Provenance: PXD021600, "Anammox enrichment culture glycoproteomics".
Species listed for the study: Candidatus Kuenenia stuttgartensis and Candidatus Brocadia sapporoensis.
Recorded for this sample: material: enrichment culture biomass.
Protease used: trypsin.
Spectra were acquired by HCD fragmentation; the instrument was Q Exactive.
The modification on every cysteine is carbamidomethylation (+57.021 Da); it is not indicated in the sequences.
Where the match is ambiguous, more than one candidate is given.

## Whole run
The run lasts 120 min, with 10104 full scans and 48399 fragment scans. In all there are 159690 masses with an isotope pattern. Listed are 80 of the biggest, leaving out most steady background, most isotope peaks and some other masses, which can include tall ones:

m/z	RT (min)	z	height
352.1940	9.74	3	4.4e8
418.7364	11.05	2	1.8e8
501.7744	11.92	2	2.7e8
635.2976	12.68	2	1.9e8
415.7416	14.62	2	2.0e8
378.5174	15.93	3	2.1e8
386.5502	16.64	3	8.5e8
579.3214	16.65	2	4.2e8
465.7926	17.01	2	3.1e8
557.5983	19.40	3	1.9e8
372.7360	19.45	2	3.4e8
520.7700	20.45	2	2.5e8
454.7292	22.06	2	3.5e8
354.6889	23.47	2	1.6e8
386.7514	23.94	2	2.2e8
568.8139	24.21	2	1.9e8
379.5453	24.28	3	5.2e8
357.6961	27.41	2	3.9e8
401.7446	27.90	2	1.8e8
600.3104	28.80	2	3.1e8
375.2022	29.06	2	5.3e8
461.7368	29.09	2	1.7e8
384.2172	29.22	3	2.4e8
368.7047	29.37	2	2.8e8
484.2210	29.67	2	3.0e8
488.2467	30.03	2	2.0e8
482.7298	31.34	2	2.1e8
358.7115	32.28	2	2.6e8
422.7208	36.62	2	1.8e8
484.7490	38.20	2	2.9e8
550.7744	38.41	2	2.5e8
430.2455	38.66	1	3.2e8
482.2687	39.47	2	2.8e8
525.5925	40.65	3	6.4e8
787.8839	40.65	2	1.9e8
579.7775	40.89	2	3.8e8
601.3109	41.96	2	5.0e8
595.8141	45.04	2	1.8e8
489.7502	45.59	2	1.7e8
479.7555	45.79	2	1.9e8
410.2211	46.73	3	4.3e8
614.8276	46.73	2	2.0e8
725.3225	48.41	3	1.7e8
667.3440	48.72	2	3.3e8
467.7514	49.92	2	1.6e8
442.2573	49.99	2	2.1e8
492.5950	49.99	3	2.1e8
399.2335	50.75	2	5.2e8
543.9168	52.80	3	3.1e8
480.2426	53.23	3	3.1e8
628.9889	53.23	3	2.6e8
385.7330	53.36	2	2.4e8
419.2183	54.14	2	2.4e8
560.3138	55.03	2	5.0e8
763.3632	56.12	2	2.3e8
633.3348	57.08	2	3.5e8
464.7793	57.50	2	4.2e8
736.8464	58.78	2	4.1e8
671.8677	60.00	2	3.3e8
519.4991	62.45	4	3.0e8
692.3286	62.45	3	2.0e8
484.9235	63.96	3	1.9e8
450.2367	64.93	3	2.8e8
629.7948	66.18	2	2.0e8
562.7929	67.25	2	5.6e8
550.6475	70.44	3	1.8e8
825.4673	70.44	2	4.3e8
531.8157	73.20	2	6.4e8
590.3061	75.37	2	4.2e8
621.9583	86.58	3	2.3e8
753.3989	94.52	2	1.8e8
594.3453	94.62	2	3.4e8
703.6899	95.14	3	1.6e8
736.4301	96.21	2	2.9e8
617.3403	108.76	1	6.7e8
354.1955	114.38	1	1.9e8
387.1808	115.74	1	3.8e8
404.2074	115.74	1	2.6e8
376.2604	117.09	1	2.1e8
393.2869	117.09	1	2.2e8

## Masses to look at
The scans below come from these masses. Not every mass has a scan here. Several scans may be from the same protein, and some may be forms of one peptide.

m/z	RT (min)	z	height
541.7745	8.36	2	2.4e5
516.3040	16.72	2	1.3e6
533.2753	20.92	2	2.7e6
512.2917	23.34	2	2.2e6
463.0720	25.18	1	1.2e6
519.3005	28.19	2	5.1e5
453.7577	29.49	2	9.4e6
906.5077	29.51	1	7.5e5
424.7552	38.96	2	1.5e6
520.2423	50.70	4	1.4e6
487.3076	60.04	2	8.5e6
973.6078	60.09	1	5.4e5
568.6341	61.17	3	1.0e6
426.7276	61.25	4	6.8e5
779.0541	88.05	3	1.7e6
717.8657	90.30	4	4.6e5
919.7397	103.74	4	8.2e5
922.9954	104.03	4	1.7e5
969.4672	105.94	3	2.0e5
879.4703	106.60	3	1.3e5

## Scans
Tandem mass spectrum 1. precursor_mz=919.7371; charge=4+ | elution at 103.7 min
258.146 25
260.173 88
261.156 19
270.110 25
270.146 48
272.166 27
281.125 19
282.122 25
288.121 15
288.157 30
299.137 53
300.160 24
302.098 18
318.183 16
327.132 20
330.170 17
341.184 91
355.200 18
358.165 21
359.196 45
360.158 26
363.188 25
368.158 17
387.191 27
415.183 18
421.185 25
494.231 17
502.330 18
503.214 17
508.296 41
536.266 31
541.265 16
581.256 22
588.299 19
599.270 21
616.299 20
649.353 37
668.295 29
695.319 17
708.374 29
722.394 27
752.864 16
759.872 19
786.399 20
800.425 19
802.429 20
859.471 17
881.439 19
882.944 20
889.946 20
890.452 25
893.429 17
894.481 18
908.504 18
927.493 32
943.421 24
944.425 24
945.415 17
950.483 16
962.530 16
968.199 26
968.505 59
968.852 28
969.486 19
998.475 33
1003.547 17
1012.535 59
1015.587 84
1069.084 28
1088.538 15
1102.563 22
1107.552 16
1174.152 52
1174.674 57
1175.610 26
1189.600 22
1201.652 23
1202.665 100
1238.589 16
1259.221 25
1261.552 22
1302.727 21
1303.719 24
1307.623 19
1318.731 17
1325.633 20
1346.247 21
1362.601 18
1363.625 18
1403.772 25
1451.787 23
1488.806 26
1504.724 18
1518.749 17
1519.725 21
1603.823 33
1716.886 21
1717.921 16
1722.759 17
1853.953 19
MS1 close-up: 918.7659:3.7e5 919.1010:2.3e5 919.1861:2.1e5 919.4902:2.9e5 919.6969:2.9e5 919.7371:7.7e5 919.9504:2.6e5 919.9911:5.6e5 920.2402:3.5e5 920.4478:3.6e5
Matched peaks:
  502.33 y4
  1015.59 y8
  508.30 y8 2+
  1201.65 y10 +AD
  1488.81 y13 +STV
  1603.82 y14 +D
  802.43 y14 2+
  1716.89 y15 +I
  1853.95 y16 +H
  927.49 y16 2+
  1012.54 y18 2+ +GL
  1069.08 y19 2+ +L
  1174.15 y21 2+ +PL
  1202.67 y22 2+ +G
  1259.22 y23 2+ +L
  1302.73 y24 2+ +S
  1346.25 y25 2+ +S
  1451.79 y27 2+ +PN
  968.20 y27 3+
  288.16 b3 +TVS
  359.20 b4 +A
  258.15 y2-H2O
  1003.55 y18-H2O 2+
  270.15 b3-H2O
  341.18 b4-H2O
  281.13 internal PNS-H2O
  299.14 internal PNS
  300.16 internal AID
  327.13 internal DPN
  355.20 internal SLGP
  358.17 internal EDI
  387.19 internal SAID
  415.18 internal IDAD
Proposed peptide: TVSAIDADPNSSLGPLLGLHIDSTVADIREDIIEK selected as M+1 (90%) / TVSAIDADPN[Deamidated]SSLGPLLGLHIDSTVADIREDIIEK (5%)
The extra dalton could be deamidation or an isotope peak.
From: Similar to nickel insertase (AcsF) of CODH/ACS complex (acsF, Q1PYX5, Kuenenia stuttgartiensis)

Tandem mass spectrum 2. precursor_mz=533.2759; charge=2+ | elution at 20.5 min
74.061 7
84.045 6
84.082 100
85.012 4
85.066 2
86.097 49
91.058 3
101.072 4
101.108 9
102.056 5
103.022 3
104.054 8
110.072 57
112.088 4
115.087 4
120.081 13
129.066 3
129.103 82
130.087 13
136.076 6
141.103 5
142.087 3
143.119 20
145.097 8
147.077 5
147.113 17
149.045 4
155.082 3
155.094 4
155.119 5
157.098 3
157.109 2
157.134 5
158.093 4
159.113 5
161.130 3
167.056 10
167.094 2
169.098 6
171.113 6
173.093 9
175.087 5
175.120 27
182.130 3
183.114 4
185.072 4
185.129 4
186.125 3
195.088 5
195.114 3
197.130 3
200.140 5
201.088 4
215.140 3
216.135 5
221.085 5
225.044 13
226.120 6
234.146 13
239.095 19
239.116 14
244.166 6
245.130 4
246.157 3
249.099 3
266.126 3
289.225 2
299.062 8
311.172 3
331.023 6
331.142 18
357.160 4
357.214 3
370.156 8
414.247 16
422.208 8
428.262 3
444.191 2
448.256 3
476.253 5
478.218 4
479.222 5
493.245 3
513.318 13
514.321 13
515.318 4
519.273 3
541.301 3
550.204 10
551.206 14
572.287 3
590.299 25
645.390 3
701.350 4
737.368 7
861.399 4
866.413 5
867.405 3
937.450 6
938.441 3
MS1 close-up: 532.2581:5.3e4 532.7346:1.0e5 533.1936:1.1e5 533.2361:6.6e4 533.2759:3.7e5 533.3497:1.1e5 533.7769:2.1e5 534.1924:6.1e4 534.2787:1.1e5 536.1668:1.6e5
Matched peaks:
  147.11 y1 +K
  234.15 y2 +S
  422.21 y4 +GM
  493.25 y5 +A
  590.30 y6 +P
  737.37 y7 +F
  866.41 y8 +E
  937.45 y9 +A
  200.14 b2 +KA
  476.25 b4 +EF
  129.10 y1-H2O
  130.09 y1-NH3
  216.14 y2-H2O
  572.29 y6-H2O
  182.13 b2-H2O
  183.11 b2-NH3
  311.17 b3-H2O
  101.11 a1
  448.26 a4
  84.05 immonium E-H2O
  84.08 immonium K-NH3
  102.06 immonium E
  104.05 immonium M
  120.08 immonium F
Proposed peptide: KAEFPAGMSK (99%)
From: Similar to nickel insertase (AcsF) of CODH/ACS complex (acsF, Q1PYX5, Kuenenia stuttgartiensis)

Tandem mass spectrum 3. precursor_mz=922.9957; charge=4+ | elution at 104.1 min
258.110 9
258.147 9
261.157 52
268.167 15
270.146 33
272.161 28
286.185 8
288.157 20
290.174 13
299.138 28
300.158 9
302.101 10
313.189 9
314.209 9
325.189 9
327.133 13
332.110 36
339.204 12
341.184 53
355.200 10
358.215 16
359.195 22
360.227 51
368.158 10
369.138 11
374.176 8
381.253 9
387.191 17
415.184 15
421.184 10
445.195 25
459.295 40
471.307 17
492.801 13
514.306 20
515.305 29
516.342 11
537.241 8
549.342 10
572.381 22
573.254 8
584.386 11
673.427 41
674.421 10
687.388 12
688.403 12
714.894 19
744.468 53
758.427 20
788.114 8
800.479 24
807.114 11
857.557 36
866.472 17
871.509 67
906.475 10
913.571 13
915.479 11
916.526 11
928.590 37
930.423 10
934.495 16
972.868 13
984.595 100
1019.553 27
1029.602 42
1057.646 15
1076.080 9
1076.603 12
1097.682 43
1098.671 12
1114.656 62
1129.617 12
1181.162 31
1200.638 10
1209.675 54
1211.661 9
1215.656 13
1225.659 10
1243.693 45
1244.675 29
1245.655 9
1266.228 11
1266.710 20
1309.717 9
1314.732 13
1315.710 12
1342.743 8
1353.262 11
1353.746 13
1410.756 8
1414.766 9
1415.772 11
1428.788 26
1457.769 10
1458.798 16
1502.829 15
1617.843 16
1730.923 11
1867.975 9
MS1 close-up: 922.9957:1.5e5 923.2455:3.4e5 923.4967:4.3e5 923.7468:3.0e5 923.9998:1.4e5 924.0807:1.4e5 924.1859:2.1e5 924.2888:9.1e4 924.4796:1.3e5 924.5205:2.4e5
Matched peaks:
  290.17 y2 +E[Methyl]K
  516.34 y4 +II
  916.53 y7 +RED
  1029.60 y8 +I
  515.31 y8 2+
  1215.66 y10 +AD
  1314.73 y11 +V
  1415.77 y12 +T
  1502.83 y13 +S
  1617.84 y14 +D
  1730.92 y15 +I
  1867.98 y16 +H
  934.50 y16 2+
  1019.55 y18 2+ +GL
  1076.08 y19 2+ +L
  1181.16 y21 2+ +PL
  1209.68 y22 2+ +G
  1266.23 y23 2+ +L
  1309.72 y24 2+ +S
  1353.26 y25 2+ +S
  1458.80 y27 2+ +PN
  972.87 y27 3+
  288.16 b3 +TVS
  359.20 b4 +A
  272.16 y2-H2O
  270.15 b3-H2O
  341.18 b4-H2O
  258.15 internal VSA
  268.17 internal LGP
  299.14 internal PNS
  300.16 internal AID
  302.10 internal DAD
  327.13 internal DPN
  355.20 internal SLGP
  381.25 internal LGPL
  387.19 internal SAID
  415.18 internal IDAD
Proposed peptide: TVSAIDADPNSSLGPLLGLHIDSTVADIREDIIE[Methyl]K (85%)
From: Similar to nickel insertase (AcsF) of CODH/ACS complex (acsF, Q1PYX5, Kuenenia stuttgartiensis)

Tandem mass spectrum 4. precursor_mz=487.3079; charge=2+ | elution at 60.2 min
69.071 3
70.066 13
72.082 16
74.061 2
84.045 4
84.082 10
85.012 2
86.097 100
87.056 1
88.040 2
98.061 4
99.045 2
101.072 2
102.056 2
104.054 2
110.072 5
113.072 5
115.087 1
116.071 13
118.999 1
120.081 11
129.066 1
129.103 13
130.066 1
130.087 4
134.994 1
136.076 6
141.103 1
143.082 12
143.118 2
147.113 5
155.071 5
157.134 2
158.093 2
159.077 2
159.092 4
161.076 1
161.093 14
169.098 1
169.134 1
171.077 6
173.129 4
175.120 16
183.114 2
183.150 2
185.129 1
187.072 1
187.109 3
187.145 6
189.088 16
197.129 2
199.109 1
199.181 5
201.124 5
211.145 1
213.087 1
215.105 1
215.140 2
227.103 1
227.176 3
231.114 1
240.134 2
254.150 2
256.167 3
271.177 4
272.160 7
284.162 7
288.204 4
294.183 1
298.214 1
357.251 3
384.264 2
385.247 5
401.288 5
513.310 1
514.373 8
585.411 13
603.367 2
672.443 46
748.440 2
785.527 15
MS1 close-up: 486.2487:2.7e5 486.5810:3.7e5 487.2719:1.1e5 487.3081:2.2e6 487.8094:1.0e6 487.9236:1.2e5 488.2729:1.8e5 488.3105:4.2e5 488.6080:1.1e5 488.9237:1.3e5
Matched peaks:
  175.12 y1 +R
  288.20 y2 +I
  401.29 y3 +I
  514.37 y4 +L
  585.41 y5 +A
  672.44 y6 +S
  785.53 y7 +I
  189.09 b2 +ST
  158.09 y1-NH3
  271.18 y2-NH3
  384.26 y3-NH3
  171.08 b2-H2O
  284.16 b3-H2O
  161.09 a2
  157.13 internal AL-CO
  159.08 internal SA
  173.13 internal IS-CO
  183.11 internal IS-H2O
  185.13 internal AL
  187.15 internal TI-CO
  197.13 internal TI-H2O
  199.18 internal LI-CO
  201.12 internal IS
  215.14 internal TI
  227.18 internal LI
  254.15 internal ISA-H2O
  272.16 internal ISA
  298.21 internal ALI
  385.25 internal ISAL
  74.06 immonium T
  86.10 immonium L/I
Proposed peptide: STISALIIR (95%)
From: Similar to nickel insertase (AcsF) of CODH/ACS complex (acsF, Q1PYX5, Kuenenia stuttgartiensis)

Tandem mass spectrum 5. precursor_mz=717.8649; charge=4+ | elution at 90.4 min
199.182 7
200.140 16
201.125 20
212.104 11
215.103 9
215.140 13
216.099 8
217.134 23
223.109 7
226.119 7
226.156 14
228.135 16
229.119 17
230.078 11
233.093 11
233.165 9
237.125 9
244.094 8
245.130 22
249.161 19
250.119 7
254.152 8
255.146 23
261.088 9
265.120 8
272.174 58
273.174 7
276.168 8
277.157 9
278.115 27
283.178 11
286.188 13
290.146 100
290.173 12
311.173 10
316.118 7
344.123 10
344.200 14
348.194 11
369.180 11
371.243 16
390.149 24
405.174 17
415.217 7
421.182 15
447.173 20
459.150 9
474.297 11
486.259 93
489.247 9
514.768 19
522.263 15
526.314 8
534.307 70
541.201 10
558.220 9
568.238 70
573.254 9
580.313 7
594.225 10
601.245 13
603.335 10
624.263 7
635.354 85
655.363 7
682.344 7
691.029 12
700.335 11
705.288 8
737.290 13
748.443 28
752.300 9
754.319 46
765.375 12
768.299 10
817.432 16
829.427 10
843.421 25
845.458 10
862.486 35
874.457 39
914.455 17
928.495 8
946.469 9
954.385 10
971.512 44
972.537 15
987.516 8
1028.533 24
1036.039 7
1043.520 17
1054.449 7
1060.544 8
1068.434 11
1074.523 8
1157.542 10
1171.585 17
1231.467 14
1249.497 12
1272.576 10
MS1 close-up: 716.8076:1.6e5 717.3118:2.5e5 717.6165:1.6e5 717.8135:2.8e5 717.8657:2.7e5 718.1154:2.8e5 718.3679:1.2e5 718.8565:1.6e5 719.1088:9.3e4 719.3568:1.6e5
Matched peaks:
  276.17 y2 +SR[Methyl]
  526.31 y4 +HL
  655.36 y5 +E
  843.42 y7 +GM
  914.46 y8 +A
  1157.54 y10 +NE
  1272.58 y11 +D
  277.16 b2 +YL
  371.24 y3-H2O
  255.15 y4-NH3 2+
  249.16 a2
Proposed peptide: YLDKVGTTYPFVVLDNEAGMEHLSR[Methyl] (35%)
From: Similar to nickel insertase (AcsF) of CODH/ACS complex (acsF, Q1PYX5, Kuenenia stuttgartiensis), if the peptide is right

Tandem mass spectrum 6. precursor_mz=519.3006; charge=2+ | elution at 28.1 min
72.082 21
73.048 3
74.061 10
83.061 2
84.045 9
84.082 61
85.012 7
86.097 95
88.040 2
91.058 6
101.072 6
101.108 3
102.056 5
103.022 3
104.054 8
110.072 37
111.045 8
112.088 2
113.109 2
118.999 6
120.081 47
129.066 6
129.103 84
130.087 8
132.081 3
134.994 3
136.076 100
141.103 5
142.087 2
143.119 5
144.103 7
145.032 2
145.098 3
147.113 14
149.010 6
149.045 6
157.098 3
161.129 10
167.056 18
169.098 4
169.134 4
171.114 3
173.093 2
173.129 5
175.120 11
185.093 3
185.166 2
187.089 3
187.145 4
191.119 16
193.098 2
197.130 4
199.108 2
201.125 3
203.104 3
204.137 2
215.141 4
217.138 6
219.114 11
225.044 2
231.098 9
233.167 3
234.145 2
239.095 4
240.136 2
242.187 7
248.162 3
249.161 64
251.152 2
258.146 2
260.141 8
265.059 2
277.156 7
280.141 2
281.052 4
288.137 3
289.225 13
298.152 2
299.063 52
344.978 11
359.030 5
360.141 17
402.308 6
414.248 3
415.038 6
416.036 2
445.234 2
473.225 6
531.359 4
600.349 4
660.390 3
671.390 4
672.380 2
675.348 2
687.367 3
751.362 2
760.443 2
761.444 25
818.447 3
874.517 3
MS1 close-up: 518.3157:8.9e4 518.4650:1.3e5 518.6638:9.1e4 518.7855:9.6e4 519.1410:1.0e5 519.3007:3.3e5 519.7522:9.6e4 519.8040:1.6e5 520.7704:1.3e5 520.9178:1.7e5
Matched peaks:
  147.11 y1 +K
  289.23 y2 +K[Methyl]
  402.31 y3 +L
  660.39 y5 +EE
  761.44 y6 +T
  277.16 b2 +YI
  129.10 y1-H2O
  130.09 y1-NH3
  249.16 a2
  360.14 internal TEE
  473.23 internal ITEE
  74.06 immonium T
  84.05 immonium E-H2O
  84.08 immonium K-NH3
  86.10 immonium L/I
  101.11 immonium K
  102.06 immonium E
  136.08 immonium Y
Proposed peptide: YITEELK[Methyl]K (75%)
From: Similar to nickel insertase (AcsF) of CODH/ACS complex (acsF, Q1PYX5, Kuenenia stuttgartiensis), if the peptide is right

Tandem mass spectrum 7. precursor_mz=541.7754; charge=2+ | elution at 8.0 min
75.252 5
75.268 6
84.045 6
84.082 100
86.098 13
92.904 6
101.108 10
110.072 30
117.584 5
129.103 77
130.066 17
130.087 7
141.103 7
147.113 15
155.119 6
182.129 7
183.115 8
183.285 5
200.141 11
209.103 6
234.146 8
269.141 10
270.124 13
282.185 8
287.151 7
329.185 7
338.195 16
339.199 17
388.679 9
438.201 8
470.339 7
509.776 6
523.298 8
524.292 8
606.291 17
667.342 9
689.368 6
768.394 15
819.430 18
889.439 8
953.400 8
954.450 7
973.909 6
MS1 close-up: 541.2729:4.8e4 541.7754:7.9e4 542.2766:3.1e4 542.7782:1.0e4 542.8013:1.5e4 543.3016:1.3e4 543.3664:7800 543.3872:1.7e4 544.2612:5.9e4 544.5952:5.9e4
Matched peaks:
  147.11 y1 +K
  234.15 y2 +S
  438.20 y4 +GM[Oxidation]
  606.29 y6 +PA
  200.14 b2 +KA
  329.19 b3 +E
  287.15 b5 2+ +FP
  129.10 y1-H2O
  130.09 y1-NH3
  689.37 y7-CH4SO
  889.44 y9-CH4SO
  182.13 b2-H2O
  183.12 b2-NH3
  101.11 a1
  84.05 immonium E-H2O
  84.08 immonium K-NH3
Proposed peptide: KAEFPAGM[Oxidation]SK selected as M+1 (99%)
From: Similar to nickel insertase (AcsF) of CODH/ACS complex (acsF, Q1PYX5, Kuenenia stuttgartiensis)

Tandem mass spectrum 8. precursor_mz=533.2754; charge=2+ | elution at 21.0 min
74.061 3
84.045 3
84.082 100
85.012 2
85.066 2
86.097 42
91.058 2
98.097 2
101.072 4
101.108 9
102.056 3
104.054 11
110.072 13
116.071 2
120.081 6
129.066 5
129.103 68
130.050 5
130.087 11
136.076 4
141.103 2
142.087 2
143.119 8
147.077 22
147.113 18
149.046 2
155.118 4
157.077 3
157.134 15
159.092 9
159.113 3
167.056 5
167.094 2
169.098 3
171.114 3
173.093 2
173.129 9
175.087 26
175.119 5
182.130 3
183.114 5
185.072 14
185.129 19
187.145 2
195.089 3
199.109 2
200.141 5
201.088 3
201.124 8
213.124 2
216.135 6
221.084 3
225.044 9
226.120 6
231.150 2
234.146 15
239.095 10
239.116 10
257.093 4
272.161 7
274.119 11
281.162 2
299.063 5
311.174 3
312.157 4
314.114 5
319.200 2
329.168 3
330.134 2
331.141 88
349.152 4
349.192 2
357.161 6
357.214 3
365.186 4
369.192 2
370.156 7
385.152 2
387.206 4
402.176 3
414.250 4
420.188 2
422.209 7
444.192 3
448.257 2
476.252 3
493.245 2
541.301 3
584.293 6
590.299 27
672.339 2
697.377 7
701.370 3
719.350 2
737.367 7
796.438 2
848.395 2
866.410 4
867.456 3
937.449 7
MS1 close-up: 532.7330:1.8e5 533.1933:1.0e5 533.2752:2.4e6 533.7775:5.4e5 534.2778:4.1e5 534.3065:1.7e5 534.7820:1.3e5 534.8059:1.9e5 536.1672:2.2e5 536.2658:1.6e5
Same precursor as scan 2 and at about the same time. Recurring here: that scan's y1, y2, y4, y5, y6, y7, y8 and y9.
Matched peaks:
  147.11 y1 +K
  234.15 y2 +S
  365.19 y3 +M
  422.21 y4 +G
  493.25 y5 +A
  590.30 y6 +P
  737.37 y7 +F
  369.19 y7 2+
  866.41 y8 +E
  937.45 y9 +A
  200.14 b2 +KA
  476.25 b4 +EF
  701.37 b7 +PAG
  129.10 y1-H2O
  130.09 y1-NH3
  216.14 y2-H2O
  719.35 y7-H2O
  848.40 y8-H2O
  182.13 b2-H2O
  183.11 b2-NH3
  311.17 b3-H2O
  312.16 b3-NH3
  101.11 a1
  448.26 a4
  84.05 immonium E-H2O
  84.08 immonium K-NH3
  102.06 immonium E
  104.05 immonium M
  120.08 immonium F
Proposed peptide: KAEFPAGMSK (99%)
From: Similar to nickel insertase (AcsF) of CODH/ACS complex (acsF, Q1PYX5, Kuenenia stuttgartiensis)

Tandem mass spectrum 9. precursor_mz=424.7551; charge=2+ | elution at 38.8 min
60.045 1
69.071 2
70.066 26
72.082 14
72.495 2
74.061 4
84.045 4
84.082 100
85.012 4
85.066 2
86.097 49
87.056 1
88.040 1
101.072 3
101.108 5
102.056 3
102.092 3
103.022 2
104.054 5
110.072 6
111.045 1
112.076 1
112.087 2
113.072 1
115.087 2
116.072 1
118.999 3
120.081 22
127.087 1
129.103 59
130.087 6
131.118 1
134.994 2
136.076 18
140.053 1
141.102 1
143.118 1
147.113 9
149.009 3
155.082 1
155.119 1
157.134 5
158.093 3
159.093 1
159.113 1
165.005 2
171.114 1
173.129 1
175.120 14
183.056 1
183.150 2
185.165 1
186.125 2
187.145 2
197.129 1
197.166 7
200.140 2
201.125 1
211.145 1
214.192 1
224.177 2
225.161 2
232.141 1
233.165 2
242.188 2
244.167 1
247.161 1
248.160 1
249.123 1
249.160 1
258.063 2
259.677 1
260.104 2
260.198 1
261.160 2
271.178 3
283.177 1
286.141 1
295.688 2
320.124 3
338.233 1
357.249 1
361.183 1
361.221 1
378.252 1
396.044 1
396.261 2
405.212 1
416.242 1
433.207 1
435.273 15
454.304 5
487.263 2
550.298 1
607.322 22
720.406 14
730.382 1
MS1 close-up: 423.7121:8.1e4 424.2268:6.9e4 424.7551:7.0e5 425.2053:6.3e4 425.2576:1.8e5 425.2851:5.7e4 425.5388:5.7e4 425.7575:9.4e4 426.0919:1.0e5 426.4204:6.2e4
Matched peaks:
  175.12 y1 +R
  435.27 y3 +FL
  550.30 y4 +D
  607.32 y5 +G
  720.41 y6 +L
  242.19 b2 +KL
  158.09 y1-NH3
  271.18 y2-NH3
  224.18 b2-H2O
  225.16 b2-NH3
  101.11 a1
  214.19 a2
  416.24 prec-NH3 2+
  286.14 internal LGD
  320.12 internal GDF
  433.21 internal LGDF
  84.08 immonium K-NH3
  86.10 immonium L/I
  88.04 immonium D
  112.09 immonium R-NH3
  120.08 immonium F
Proposed peptide: KLGDFLR (85%)
From: Similar to nickel insertase (AcsF) of CODH/ACS complex (acsF, Q1PYX5, Kuenenia stuttgartiensis)

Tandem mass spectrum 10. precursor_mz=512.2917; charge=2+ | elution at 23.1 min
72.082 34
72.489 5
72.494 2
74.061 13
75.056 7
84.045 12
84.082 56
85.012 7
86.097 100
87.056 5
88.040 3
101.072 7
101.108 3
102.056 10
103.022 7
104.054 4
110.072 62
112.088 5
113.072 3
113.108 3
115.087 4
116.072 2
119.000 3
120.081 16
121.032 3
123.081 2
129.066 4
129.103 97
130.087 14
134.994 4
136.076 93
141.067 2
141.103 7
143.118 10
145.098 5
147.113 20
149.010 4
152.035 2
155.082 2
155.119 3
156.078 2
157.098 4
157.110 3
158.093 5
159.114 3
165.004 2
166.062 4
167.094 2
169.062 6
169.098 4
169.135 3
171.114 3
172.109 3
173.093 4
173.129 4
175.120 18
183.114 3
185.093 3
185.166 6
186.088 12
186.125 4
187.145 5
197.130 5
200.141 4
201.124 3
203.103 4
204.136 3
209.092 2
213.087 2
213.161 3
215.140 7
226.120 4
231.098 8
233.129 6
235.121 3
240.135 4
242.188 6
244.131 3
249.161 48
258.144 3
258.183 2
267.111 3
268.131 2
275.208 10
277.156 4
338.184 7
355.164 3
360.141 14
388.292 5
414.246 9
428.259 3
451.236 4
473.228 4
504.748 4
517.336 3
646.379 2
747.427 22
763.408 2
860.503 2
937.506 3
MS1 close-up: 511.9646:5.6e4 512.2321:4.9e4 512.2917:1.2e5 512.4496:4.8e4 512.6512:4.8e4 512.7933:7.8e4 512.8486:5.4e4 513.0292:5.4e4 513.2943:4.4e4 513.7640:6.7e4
Matched peaks:
  147.11 y1 +K
  275.21 y2 +K
  388.29 y3 +L
  517.34 y4 +E
  646.38 y5 +E
  747.43 y6 +T
  860.50 y7 +I
  277.16 b2 +YI
  129.10 y1-H2O
  130.09 y1-NH3
  258.18 y2-NH3
  249.16 a2
  360.14 internal TEE
  473.23 internal ITEE
  74.06 immonium T
  84.05 immonium E-H2O
  84.08 immonium K-NH3
  86.10 immonium L/I
  101.11 immonium K
  102.06 immonium E
  136.08 immonium Y
Proposed peptide: YITEELKK (99%)
From: Similar to nickel insertase (AcsF) of CODH/ACS complex (acsF, Q1PYX5, Kuenenia stuttgartiensis)

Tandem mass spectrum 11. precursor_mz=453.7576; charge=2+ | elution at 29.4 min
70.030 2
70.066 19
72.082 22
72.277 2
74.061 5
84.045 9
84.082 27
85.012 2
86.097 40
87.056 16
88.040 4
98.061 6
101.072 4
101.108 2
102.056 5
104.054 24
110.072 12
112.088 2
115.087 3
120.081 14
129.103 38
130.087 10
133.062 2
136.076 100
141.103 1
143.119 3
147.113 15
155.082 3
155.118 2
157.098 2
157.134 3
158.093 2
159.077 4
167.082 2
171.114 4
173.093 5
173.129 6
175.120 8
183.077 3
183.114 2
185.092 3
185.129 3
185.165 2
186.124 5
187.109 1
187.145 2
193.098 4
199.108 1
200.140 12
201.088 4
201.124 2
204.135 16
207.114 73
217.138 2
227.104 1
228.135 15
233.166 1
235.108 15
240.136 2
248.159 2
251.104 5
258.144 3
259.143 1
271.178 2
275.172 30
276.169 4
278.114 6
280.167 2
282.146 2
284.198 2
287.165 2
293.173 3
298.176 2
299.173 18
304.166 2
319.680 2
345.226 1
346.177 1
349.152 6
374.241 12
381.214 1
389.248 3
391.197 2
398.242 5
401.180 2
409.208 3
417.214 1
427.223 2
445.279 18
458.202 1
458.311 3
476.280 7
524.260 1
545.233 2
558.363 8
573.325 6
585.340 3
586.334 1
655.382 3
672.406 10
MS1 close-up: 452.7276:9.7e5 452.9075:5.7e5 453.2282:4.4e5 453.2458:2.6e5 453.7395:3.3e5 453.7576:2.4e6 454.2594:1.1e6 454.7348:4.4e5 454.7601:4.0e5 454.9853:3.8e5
Matched peaks:
  147.11 y1 +K
  204.14 y2 +G
  275.17 y3 +A
  374.24 y4 +V
  445.28 y5 +A
  558.36 y6 +I
  672.41 y7 +N
  235.11 b2 +AY
  349.15 b3 +N
  129.10 y1-H2O
  130.09 y1-NH3
  186.12 y2-H2O
  187.11 y2-NH3
  258.14 y3-NH3
  655.38 y7-NH3
  207.11 a2
  143.12 internal AV-CO
  157.13 internal IA-CO
  171.11 internal AV
  185.13 internal IA
  200.14 internal NI-CO
  228.14 internal NI
  278.11 internal YN
  284.20 internal IAV
  299.17 internal NIA
  391.20 internal YNI
  398.24 internal NIAV
  72.08 immonium V
  84.08 immonium K-NH3
  86.10 immonium L/I
  87.06 immonium N
  101.11 immonium K
  136.08 immonium Y
Proposed peptide: AYNIAVAGK (99%)
From: Similar to nickel insertase (AcsF) of CODH/ACS complex (acsF, Q1PYX5, Kuenenia stuttgartiensis)

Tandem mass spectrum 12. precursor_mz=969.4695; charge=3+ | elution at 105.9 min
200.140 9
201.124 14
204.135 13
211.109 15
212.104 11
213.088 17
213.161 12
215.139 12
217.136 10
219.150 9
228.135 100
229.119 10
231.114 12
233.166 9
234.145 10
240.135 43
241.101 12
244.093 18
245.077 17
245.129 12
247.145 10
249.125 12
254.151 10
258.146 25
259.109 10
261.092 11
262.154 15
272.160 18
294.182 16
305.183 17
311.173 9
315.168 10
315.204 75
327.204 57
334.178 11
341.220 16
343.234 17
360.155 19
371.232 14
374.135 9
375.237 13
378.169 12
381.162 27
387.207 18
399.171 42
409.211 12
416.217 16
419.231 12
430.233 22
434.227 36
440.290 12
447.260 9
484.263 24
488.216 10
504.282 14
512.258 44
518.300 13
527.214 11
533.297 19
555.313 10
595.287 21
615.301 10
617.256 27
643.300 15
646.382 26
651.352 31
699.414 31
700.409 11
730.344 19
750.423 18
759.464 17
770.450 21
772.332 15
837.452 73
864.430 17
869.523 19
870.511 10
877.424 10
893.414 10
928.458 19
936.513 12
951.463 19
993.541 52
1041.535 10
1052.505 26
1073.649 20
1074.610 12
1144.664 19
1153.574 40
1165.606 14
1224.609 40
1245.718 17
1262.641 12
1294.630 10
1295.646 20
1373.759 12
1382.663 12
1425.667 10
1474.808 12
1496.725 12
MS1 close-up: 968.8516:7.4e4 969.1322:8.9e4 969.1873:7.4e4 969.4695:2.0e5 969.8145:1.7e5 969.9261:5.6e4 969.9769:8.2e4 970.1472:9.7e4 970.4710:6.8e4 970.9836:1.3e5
Matched peaks:
  262.15 y2 +SR
  375.24 y3 +I
  504.28 y4 +E
  651.35 y5 +F
  750.42 y6 +V
  837.45 y7 +S
  419.23 y7 2+
  936.51 y8 +V
  993.54 y9 +G
  1153.57 y10 +C
  1224.61 y11 +A
  1295.65 y12 +A
  1382.66 y13 +S
  1496.73 y14 +N
  951.46 y17 2+ +EIY
  258.15 b3 +VSA
  371.23 b4 +I
  518.30 b5 +F
  245.13 y2-NH3
  240.14 b3-H2O
  343.23 a4
  254.15 internal SAI-H2O
  272.16 internal SAI
  334.18 internal SVF
  360.16 internal PFD
  488.22 internal PFDQ
  617.26 internal PFDQE
  730.34 internal PFDQEI
Proposed peptide: VSAIFPFDQEIYNSAACGVSVFEISR (90%)
From: Similar to nickel insertase (AcsF) of CODH/ACS complex (acsF, Q1PYX5, Kuenenia stuttgartiensis)

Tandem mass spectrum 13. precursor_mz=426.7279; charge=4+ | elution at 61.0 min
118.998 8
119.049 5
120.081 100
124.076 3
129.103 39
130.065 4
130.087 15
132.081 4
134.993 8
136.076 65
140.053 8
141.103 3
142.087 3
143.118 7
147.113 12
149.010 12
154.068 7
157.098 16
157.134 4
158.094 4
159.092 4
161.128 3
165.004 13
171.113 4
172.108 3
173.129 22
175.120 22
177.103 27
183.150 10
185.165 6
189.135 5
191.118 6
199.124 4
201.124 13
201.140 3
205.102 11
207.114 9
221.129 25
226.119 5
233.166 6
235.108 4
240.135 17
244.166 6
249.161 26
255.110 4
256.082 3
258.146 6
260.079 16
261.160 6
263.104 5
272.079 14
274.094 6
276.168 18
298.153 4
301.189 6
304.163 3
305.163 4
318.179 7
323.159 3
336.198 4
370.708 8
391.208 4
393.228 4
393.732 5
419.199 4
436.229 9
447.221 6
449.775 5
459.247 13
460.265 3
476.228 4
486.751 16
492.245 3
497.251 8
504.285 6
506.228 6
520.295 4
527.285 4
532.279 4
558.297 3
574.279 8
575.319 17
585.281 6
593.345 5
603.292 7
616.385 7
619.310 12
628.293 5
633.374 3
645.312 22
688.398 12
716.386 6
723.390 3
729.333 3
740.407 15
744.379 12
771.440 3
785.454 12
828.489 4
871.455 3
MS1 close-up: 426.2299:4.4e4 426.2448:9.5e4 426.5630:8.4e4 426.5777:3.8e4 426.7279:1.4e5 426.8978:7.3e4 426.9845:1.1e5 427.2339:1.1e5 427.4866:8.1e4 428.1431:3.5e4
Matched peaks:
  147.11 y1 +K
  244.17 y2 +P
  301.19 y3 +G
  527.29 y5 +PE
  740.41 y7 +GR
  370.71 y7 2+
  871.46 y8 +M
  436.23 y8 2+
  486.75 y9 2+ +T
  506.23 b4
  619.31 b5 +L
  129.10 y1-H2O
  130.09 y1-NH3
  226.12 b2-H2O
  504.29 internal KFDL
  120.08 immonium F
Proposed peptide: DKFDLLTMGRPEGPK (99%)
From: Similar to nickel insertase (AcsF) of CODH/ACS complex (acsF, Q1PYX5, Kuenenia stuttgartiensis)

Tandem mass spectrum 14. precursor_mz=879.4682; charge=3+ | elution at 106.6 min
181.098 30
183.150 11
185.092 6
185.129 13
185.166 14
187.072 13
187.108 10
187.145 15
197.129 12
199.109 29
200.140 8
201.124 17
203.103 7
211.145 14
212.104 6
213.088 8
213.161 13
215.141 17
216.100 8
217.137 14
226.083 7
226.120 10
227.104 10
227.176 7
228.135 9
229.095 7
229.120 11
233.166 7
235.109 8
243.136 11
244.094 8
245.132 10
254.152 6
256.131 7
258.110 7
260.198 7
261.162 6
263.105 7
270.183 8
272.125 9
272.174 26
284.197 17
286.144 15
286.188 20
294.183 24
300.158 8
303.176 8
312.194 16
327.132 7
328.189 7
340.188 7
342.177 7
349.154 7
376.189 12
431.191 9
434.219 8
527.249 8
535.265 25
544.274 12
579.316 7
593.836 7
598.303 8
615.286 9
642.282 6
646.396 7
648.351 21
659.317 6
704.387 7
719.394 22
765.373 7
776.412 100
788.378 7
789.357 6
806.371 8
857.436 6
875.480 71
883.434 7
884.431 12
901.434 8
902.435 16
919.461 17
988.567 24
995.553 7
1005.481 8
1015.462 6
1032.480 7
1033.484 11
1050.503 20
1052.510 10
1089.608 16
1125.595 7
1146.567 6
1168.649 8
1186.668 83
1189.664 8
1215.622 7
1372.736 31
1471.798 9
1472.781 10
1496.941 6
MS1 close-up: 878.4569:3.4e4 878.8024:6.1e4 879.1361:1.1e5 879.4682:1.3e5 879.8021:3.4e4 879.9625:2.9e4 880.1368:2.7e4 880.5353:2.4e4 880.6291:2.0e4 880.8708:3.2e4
Matched peaks:
  303.18 y2 +QR
  434.22 y3 +M
  535.27 y4 +T
  648.35 y5 +L
  719.39 y6 +A
  776.41 y7 +G
  875.48 y8 +V
  988.57 y9 +I
  1089.61 y10 +T
  1186.67 y11 +P
  593.84 y11 2+
  1372.74 y13 +GE
  1471.80 y14 +V
  203.10 b2 +TT
  431.19 b4 +NN
  544.27 b5 +I
  806.37 b7 +DF
  919.46 b8 +L
  1050.50 b9 +M
  1168.65 y11-H2O
  185.09 b2-H2O
  527.25 b5-NH3
  642.28 b6-NH3
  789.36 b7-NH3
  901.43 b8-H2O
  902.44 b8-NH3
  1032.48 b9-H2O
  1033.48 b9-NH3
  1146.57 b10-NH3
  181.10 internal PT-H2O
  185.13 internal AL
  185.17 internal IV-CO
  187.07 internal GE
  187.15 internal TI-CO
  197.13 internal TI-H2O
  199.11 internal PT
  200.14 internal NI-CO
  201.12 internal ID-CO
  213.16 internal IV
  215.14 internal TI
  216.10 internal TN
  217.14 internal LM-CO
  227.10 internal EP
  228.14 internal NI
  229.10 internal NN
  229.12 internal ID
  233.17 internal FL-CO
  235.11 internal DF-CO
  245.13 internal LM
  261.16 internal FL
  263.11 internal DF
  270.18 internal IVG
  294.18 internal PTI-H2O
  312.19 internal PTI
  342.18 internal NNI
  376.19 internal IDF
Proposed peptide: TTNNIDFLMIVGEPTIVGALTMQR selected as M+2 (99%)
From: Similar to nickel insertase (AcsF) of CODH/ACS complex (acsF, Q1PYX5, Kuenenia stuttgartiensis)

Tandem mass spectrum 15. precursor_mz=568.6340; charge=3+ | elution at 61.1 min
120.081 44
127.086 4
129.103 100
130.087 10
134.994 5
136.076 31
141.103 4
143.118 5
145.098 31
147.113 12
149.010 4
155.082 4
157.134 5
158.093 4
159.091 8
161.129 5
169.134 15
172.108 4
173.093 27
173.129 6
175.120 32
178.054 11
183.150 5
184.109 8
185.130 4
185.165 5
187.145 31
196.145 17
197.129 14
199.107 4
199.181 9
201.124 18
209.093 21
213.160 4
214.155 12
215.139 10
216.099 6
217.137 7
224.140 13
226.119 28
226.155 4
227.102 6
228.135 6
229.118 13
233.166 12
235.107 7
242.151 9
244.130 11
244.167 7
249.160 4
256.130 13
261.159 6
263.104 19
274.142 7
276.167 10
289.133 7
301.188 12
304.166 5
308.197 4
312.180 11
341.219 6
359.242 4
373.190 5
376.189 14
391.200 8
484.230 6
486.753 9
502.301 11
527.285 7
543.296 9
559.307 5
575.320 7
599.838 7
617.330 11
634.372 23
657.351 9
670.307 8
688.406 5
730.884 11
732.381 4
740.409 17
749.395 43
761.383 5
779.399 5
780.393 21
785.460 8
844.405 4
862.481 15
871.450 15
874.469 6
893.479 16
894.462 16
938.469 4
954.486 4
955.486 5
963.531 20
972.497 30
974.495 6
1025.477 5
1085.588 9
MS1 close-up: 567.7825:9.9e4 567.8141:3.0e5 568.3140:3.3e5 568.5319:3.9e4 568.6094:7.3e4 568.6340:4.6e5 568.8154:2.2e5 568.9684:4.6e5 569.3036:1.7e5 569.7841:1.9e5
Same neutral mass as scan 13, in a different charge state and at about the same time. The peaks in common include scan 13's y1, y2, y3, y5, y7, y8 and y9 2+.
Matched peaks:
  147.11 y1 +K
  244.17 y2 +P
  301.19 y3 +G
  527.29 y5 +PE
  740.41 y7 +GR
  871.45 y8 +M
  972.50 y9 +T
  486.75 y9 2+
  1085.59 y10 +L
  543.30 y10 2+
  599.84 y11 2+ +L
  657.35 y12 2+ +D
  730.88 y13 2+ +F
  244.13 b2 +DK
  391.20 b3 +F
  779.40 b14 2+
  129.10 y1-H2O
  130.09 y1-NH3
  226.16 y2-H2O
  954.49 y9-H2O
  226.12 b2-H2O
  227.10 b2-NH3
  373.19 b3-H2O
  376.19 internal FDL
  120.08 immonium F
Proposed peptide: DKFDLLTMGRPEGPK (99%)
From: Similar to nickel insertase (AcsF) of CODH/ACS complex (acsF, Q1PYX5, Kuenenia stuttgartiensis)
Probably mixed in: TATIDFQLAR, 2+, precursor 568.31. Ions: b2 173.09, y1 175.12, b3 274.14, y3 359.24, y5 634.37, y6 749.40, y7 862.48, y8 963.53

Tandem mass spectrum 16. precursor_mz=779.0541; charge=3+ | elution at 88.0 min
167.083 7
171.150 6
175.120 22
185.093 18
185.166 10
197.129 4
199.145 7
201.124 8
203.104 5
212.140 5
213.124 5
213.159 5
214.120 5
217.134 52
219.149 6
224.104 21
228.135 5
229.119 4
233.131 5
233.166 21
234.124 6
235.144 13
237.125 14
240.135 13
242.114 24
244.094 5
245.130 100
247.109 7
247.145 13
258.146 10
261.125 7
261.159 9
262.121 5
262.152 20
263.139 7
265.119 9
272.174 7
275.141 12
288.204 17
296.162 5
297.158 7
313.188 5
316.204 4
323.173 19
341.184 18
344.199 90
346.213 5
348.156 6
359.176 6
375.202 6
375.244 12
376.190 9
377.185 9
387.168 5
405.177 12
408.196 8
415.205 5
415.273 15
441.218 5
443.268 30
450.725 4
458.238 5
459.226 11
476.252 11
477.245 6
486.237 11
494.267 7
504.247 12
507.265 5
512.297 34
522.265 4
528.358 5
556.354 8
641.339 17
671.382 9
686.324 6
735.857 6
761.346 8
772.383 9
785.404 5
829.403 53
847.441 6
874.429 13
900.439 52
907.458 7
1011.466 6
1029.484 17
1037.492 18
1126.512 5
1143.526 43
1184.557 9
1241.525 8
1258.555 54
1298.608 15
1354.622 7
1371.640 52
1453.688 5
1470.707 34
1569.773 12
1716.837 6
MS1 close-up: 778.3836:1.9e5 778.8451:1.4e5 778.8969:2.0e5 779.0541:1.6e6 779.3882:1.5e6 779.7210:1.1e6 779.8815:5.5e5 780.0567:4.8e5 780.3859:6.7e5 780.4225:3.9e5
Matched peaks:
  175.12 y1 +R
  262.15 y2 +S
  512.30 y4 +HL
  641.34 y5 +E
  772.38 y6 +M
  829.40 y7 +G
  415.21 y7 2+
  900.44 y8 +A
  450.73 y8 2+
  1029.48 y9 +E
  1143.53 y10 +N
  1258.56 y11 +D
  1371.64 y12 +L
  686.32 y12 2+
  1470.71 y13 +V
  735.86 y13 2+
  1569.77 y14 +V
  1716.84 y15 +F
  907.46 y16 2+ +P
  258.15 b3 +VGT
  1011.47 y9-H2O
  1241.53 y11-NH3
  1354.62 y12-NH3
  1453.69 y13-NH3
  240.14 b3-H2O
  341.18 b4-H2O
  504.25 b5-H2O
  847.44 b8-H2O
  171.15 internal VV-CO
  185.09 internal TT-H2O
  185.17 internal VL-CO
  199.15 internal VV
  201.12 internal LS
  203.10 internal TT
  213.16 internal VL
  217.13 internal PF-CO
  219.15 internal FV-CO
  229.12 internal LD
  233.13 internal YP-CO
  237.13 internal TY-CO
  244.09 internal NE
  245.13 internal PF
  247.11 internal TY-H2O
  247.15 internal FV
  261.13 internal YP
  265.12 internal TY
  344.20 internal PFV
  346.21 internal FVV
  408.20 internal YPF
  443.27 internal PFVV
  507.27 internal YPFV
  556.35 internal PFVVL
  671.38 internal PFVVLD
Proposed peptide: VGTTYPFVVLDNEAGMEHLSR (99%)
From: Similar to nickel insertase (AcsF) of CODH/ACS complex (acsF, Q1PYX5, Kuenenia stuttgartiensis)
Probably mixed in: FINFYLNDEDIR, 2+, precursor 779.88. Ions: b2 261.16, y2 288.20, b3 375.20, y6 761.35, y7 874.43, y8 1037.49, y9 1184.56, y10 1298.61

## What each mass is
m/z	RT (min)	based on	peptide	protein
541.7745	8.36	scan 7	KAEFPAGM[Oxidation]SK selected as M+1	acsF
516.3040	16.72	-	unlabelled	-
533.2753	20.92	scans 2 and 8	KAEFPAGMSK	acsF
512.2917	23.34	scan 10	YITEELKK	acsF
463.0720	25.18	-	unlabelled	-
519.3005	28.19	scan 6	YITEELK[Methyl]K (uncertain)	acsF, if the peptide is right
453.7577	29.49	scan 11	AYNIAVAGK	acsF
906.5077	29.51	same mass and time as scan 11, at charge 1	AYNIAVAGK	acsF
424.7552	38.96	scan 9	KLGDFLR	acsF
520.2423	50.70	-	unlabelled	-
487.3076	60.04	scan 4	STISALIIR	acsF
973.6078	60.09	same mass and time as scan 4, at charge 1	STISALIIR	acsF
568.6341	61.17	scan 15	DKFDLLTMGRPEGPK	acsF
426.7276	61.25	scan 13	DKFDLLTMGRPEGPK	acsF
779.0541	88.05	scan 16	VGTTYPFVVLDNEAGMEHLSR	acsF
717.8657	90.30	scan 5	YLDKVGTTYPFVVLDNEAGMEHLSR[Methyl] (only a guess)	acsF, if the peptide is right
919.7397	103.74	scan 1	TVSAIDADPNSSLGPLLGLHIDSTVADIREDIIEK selected as M+1	acsF
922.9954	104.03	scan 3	TVSAIDADPNSSLGPLLGLHIDSTVADIREDIIE[Methyl]K	acsF
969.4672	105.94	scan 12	VSAIFPFDQEIYNSAACGVSVFEISR	acsF
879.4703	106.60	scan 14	TTNNIDFLMIVGEPTIVGALTMQR selected as M+2	acsF

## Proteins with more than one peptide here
- Scans 1, 2, 3, 4, 7, 8, 9, 10, 11, 12, 13, 14, 15 and 16: 10 peptides of Similar to nickel insertase (AcsF) of CODH/ACS complex (acsF, Q1PYX5, Kuenenia stuttgartiensis). These scans cover residues 2-10, 16-77, 93-107, 123-143, 145-168, 210-235 and 242-248 of its 256 residues. Scans 5 and 6 may belong here too.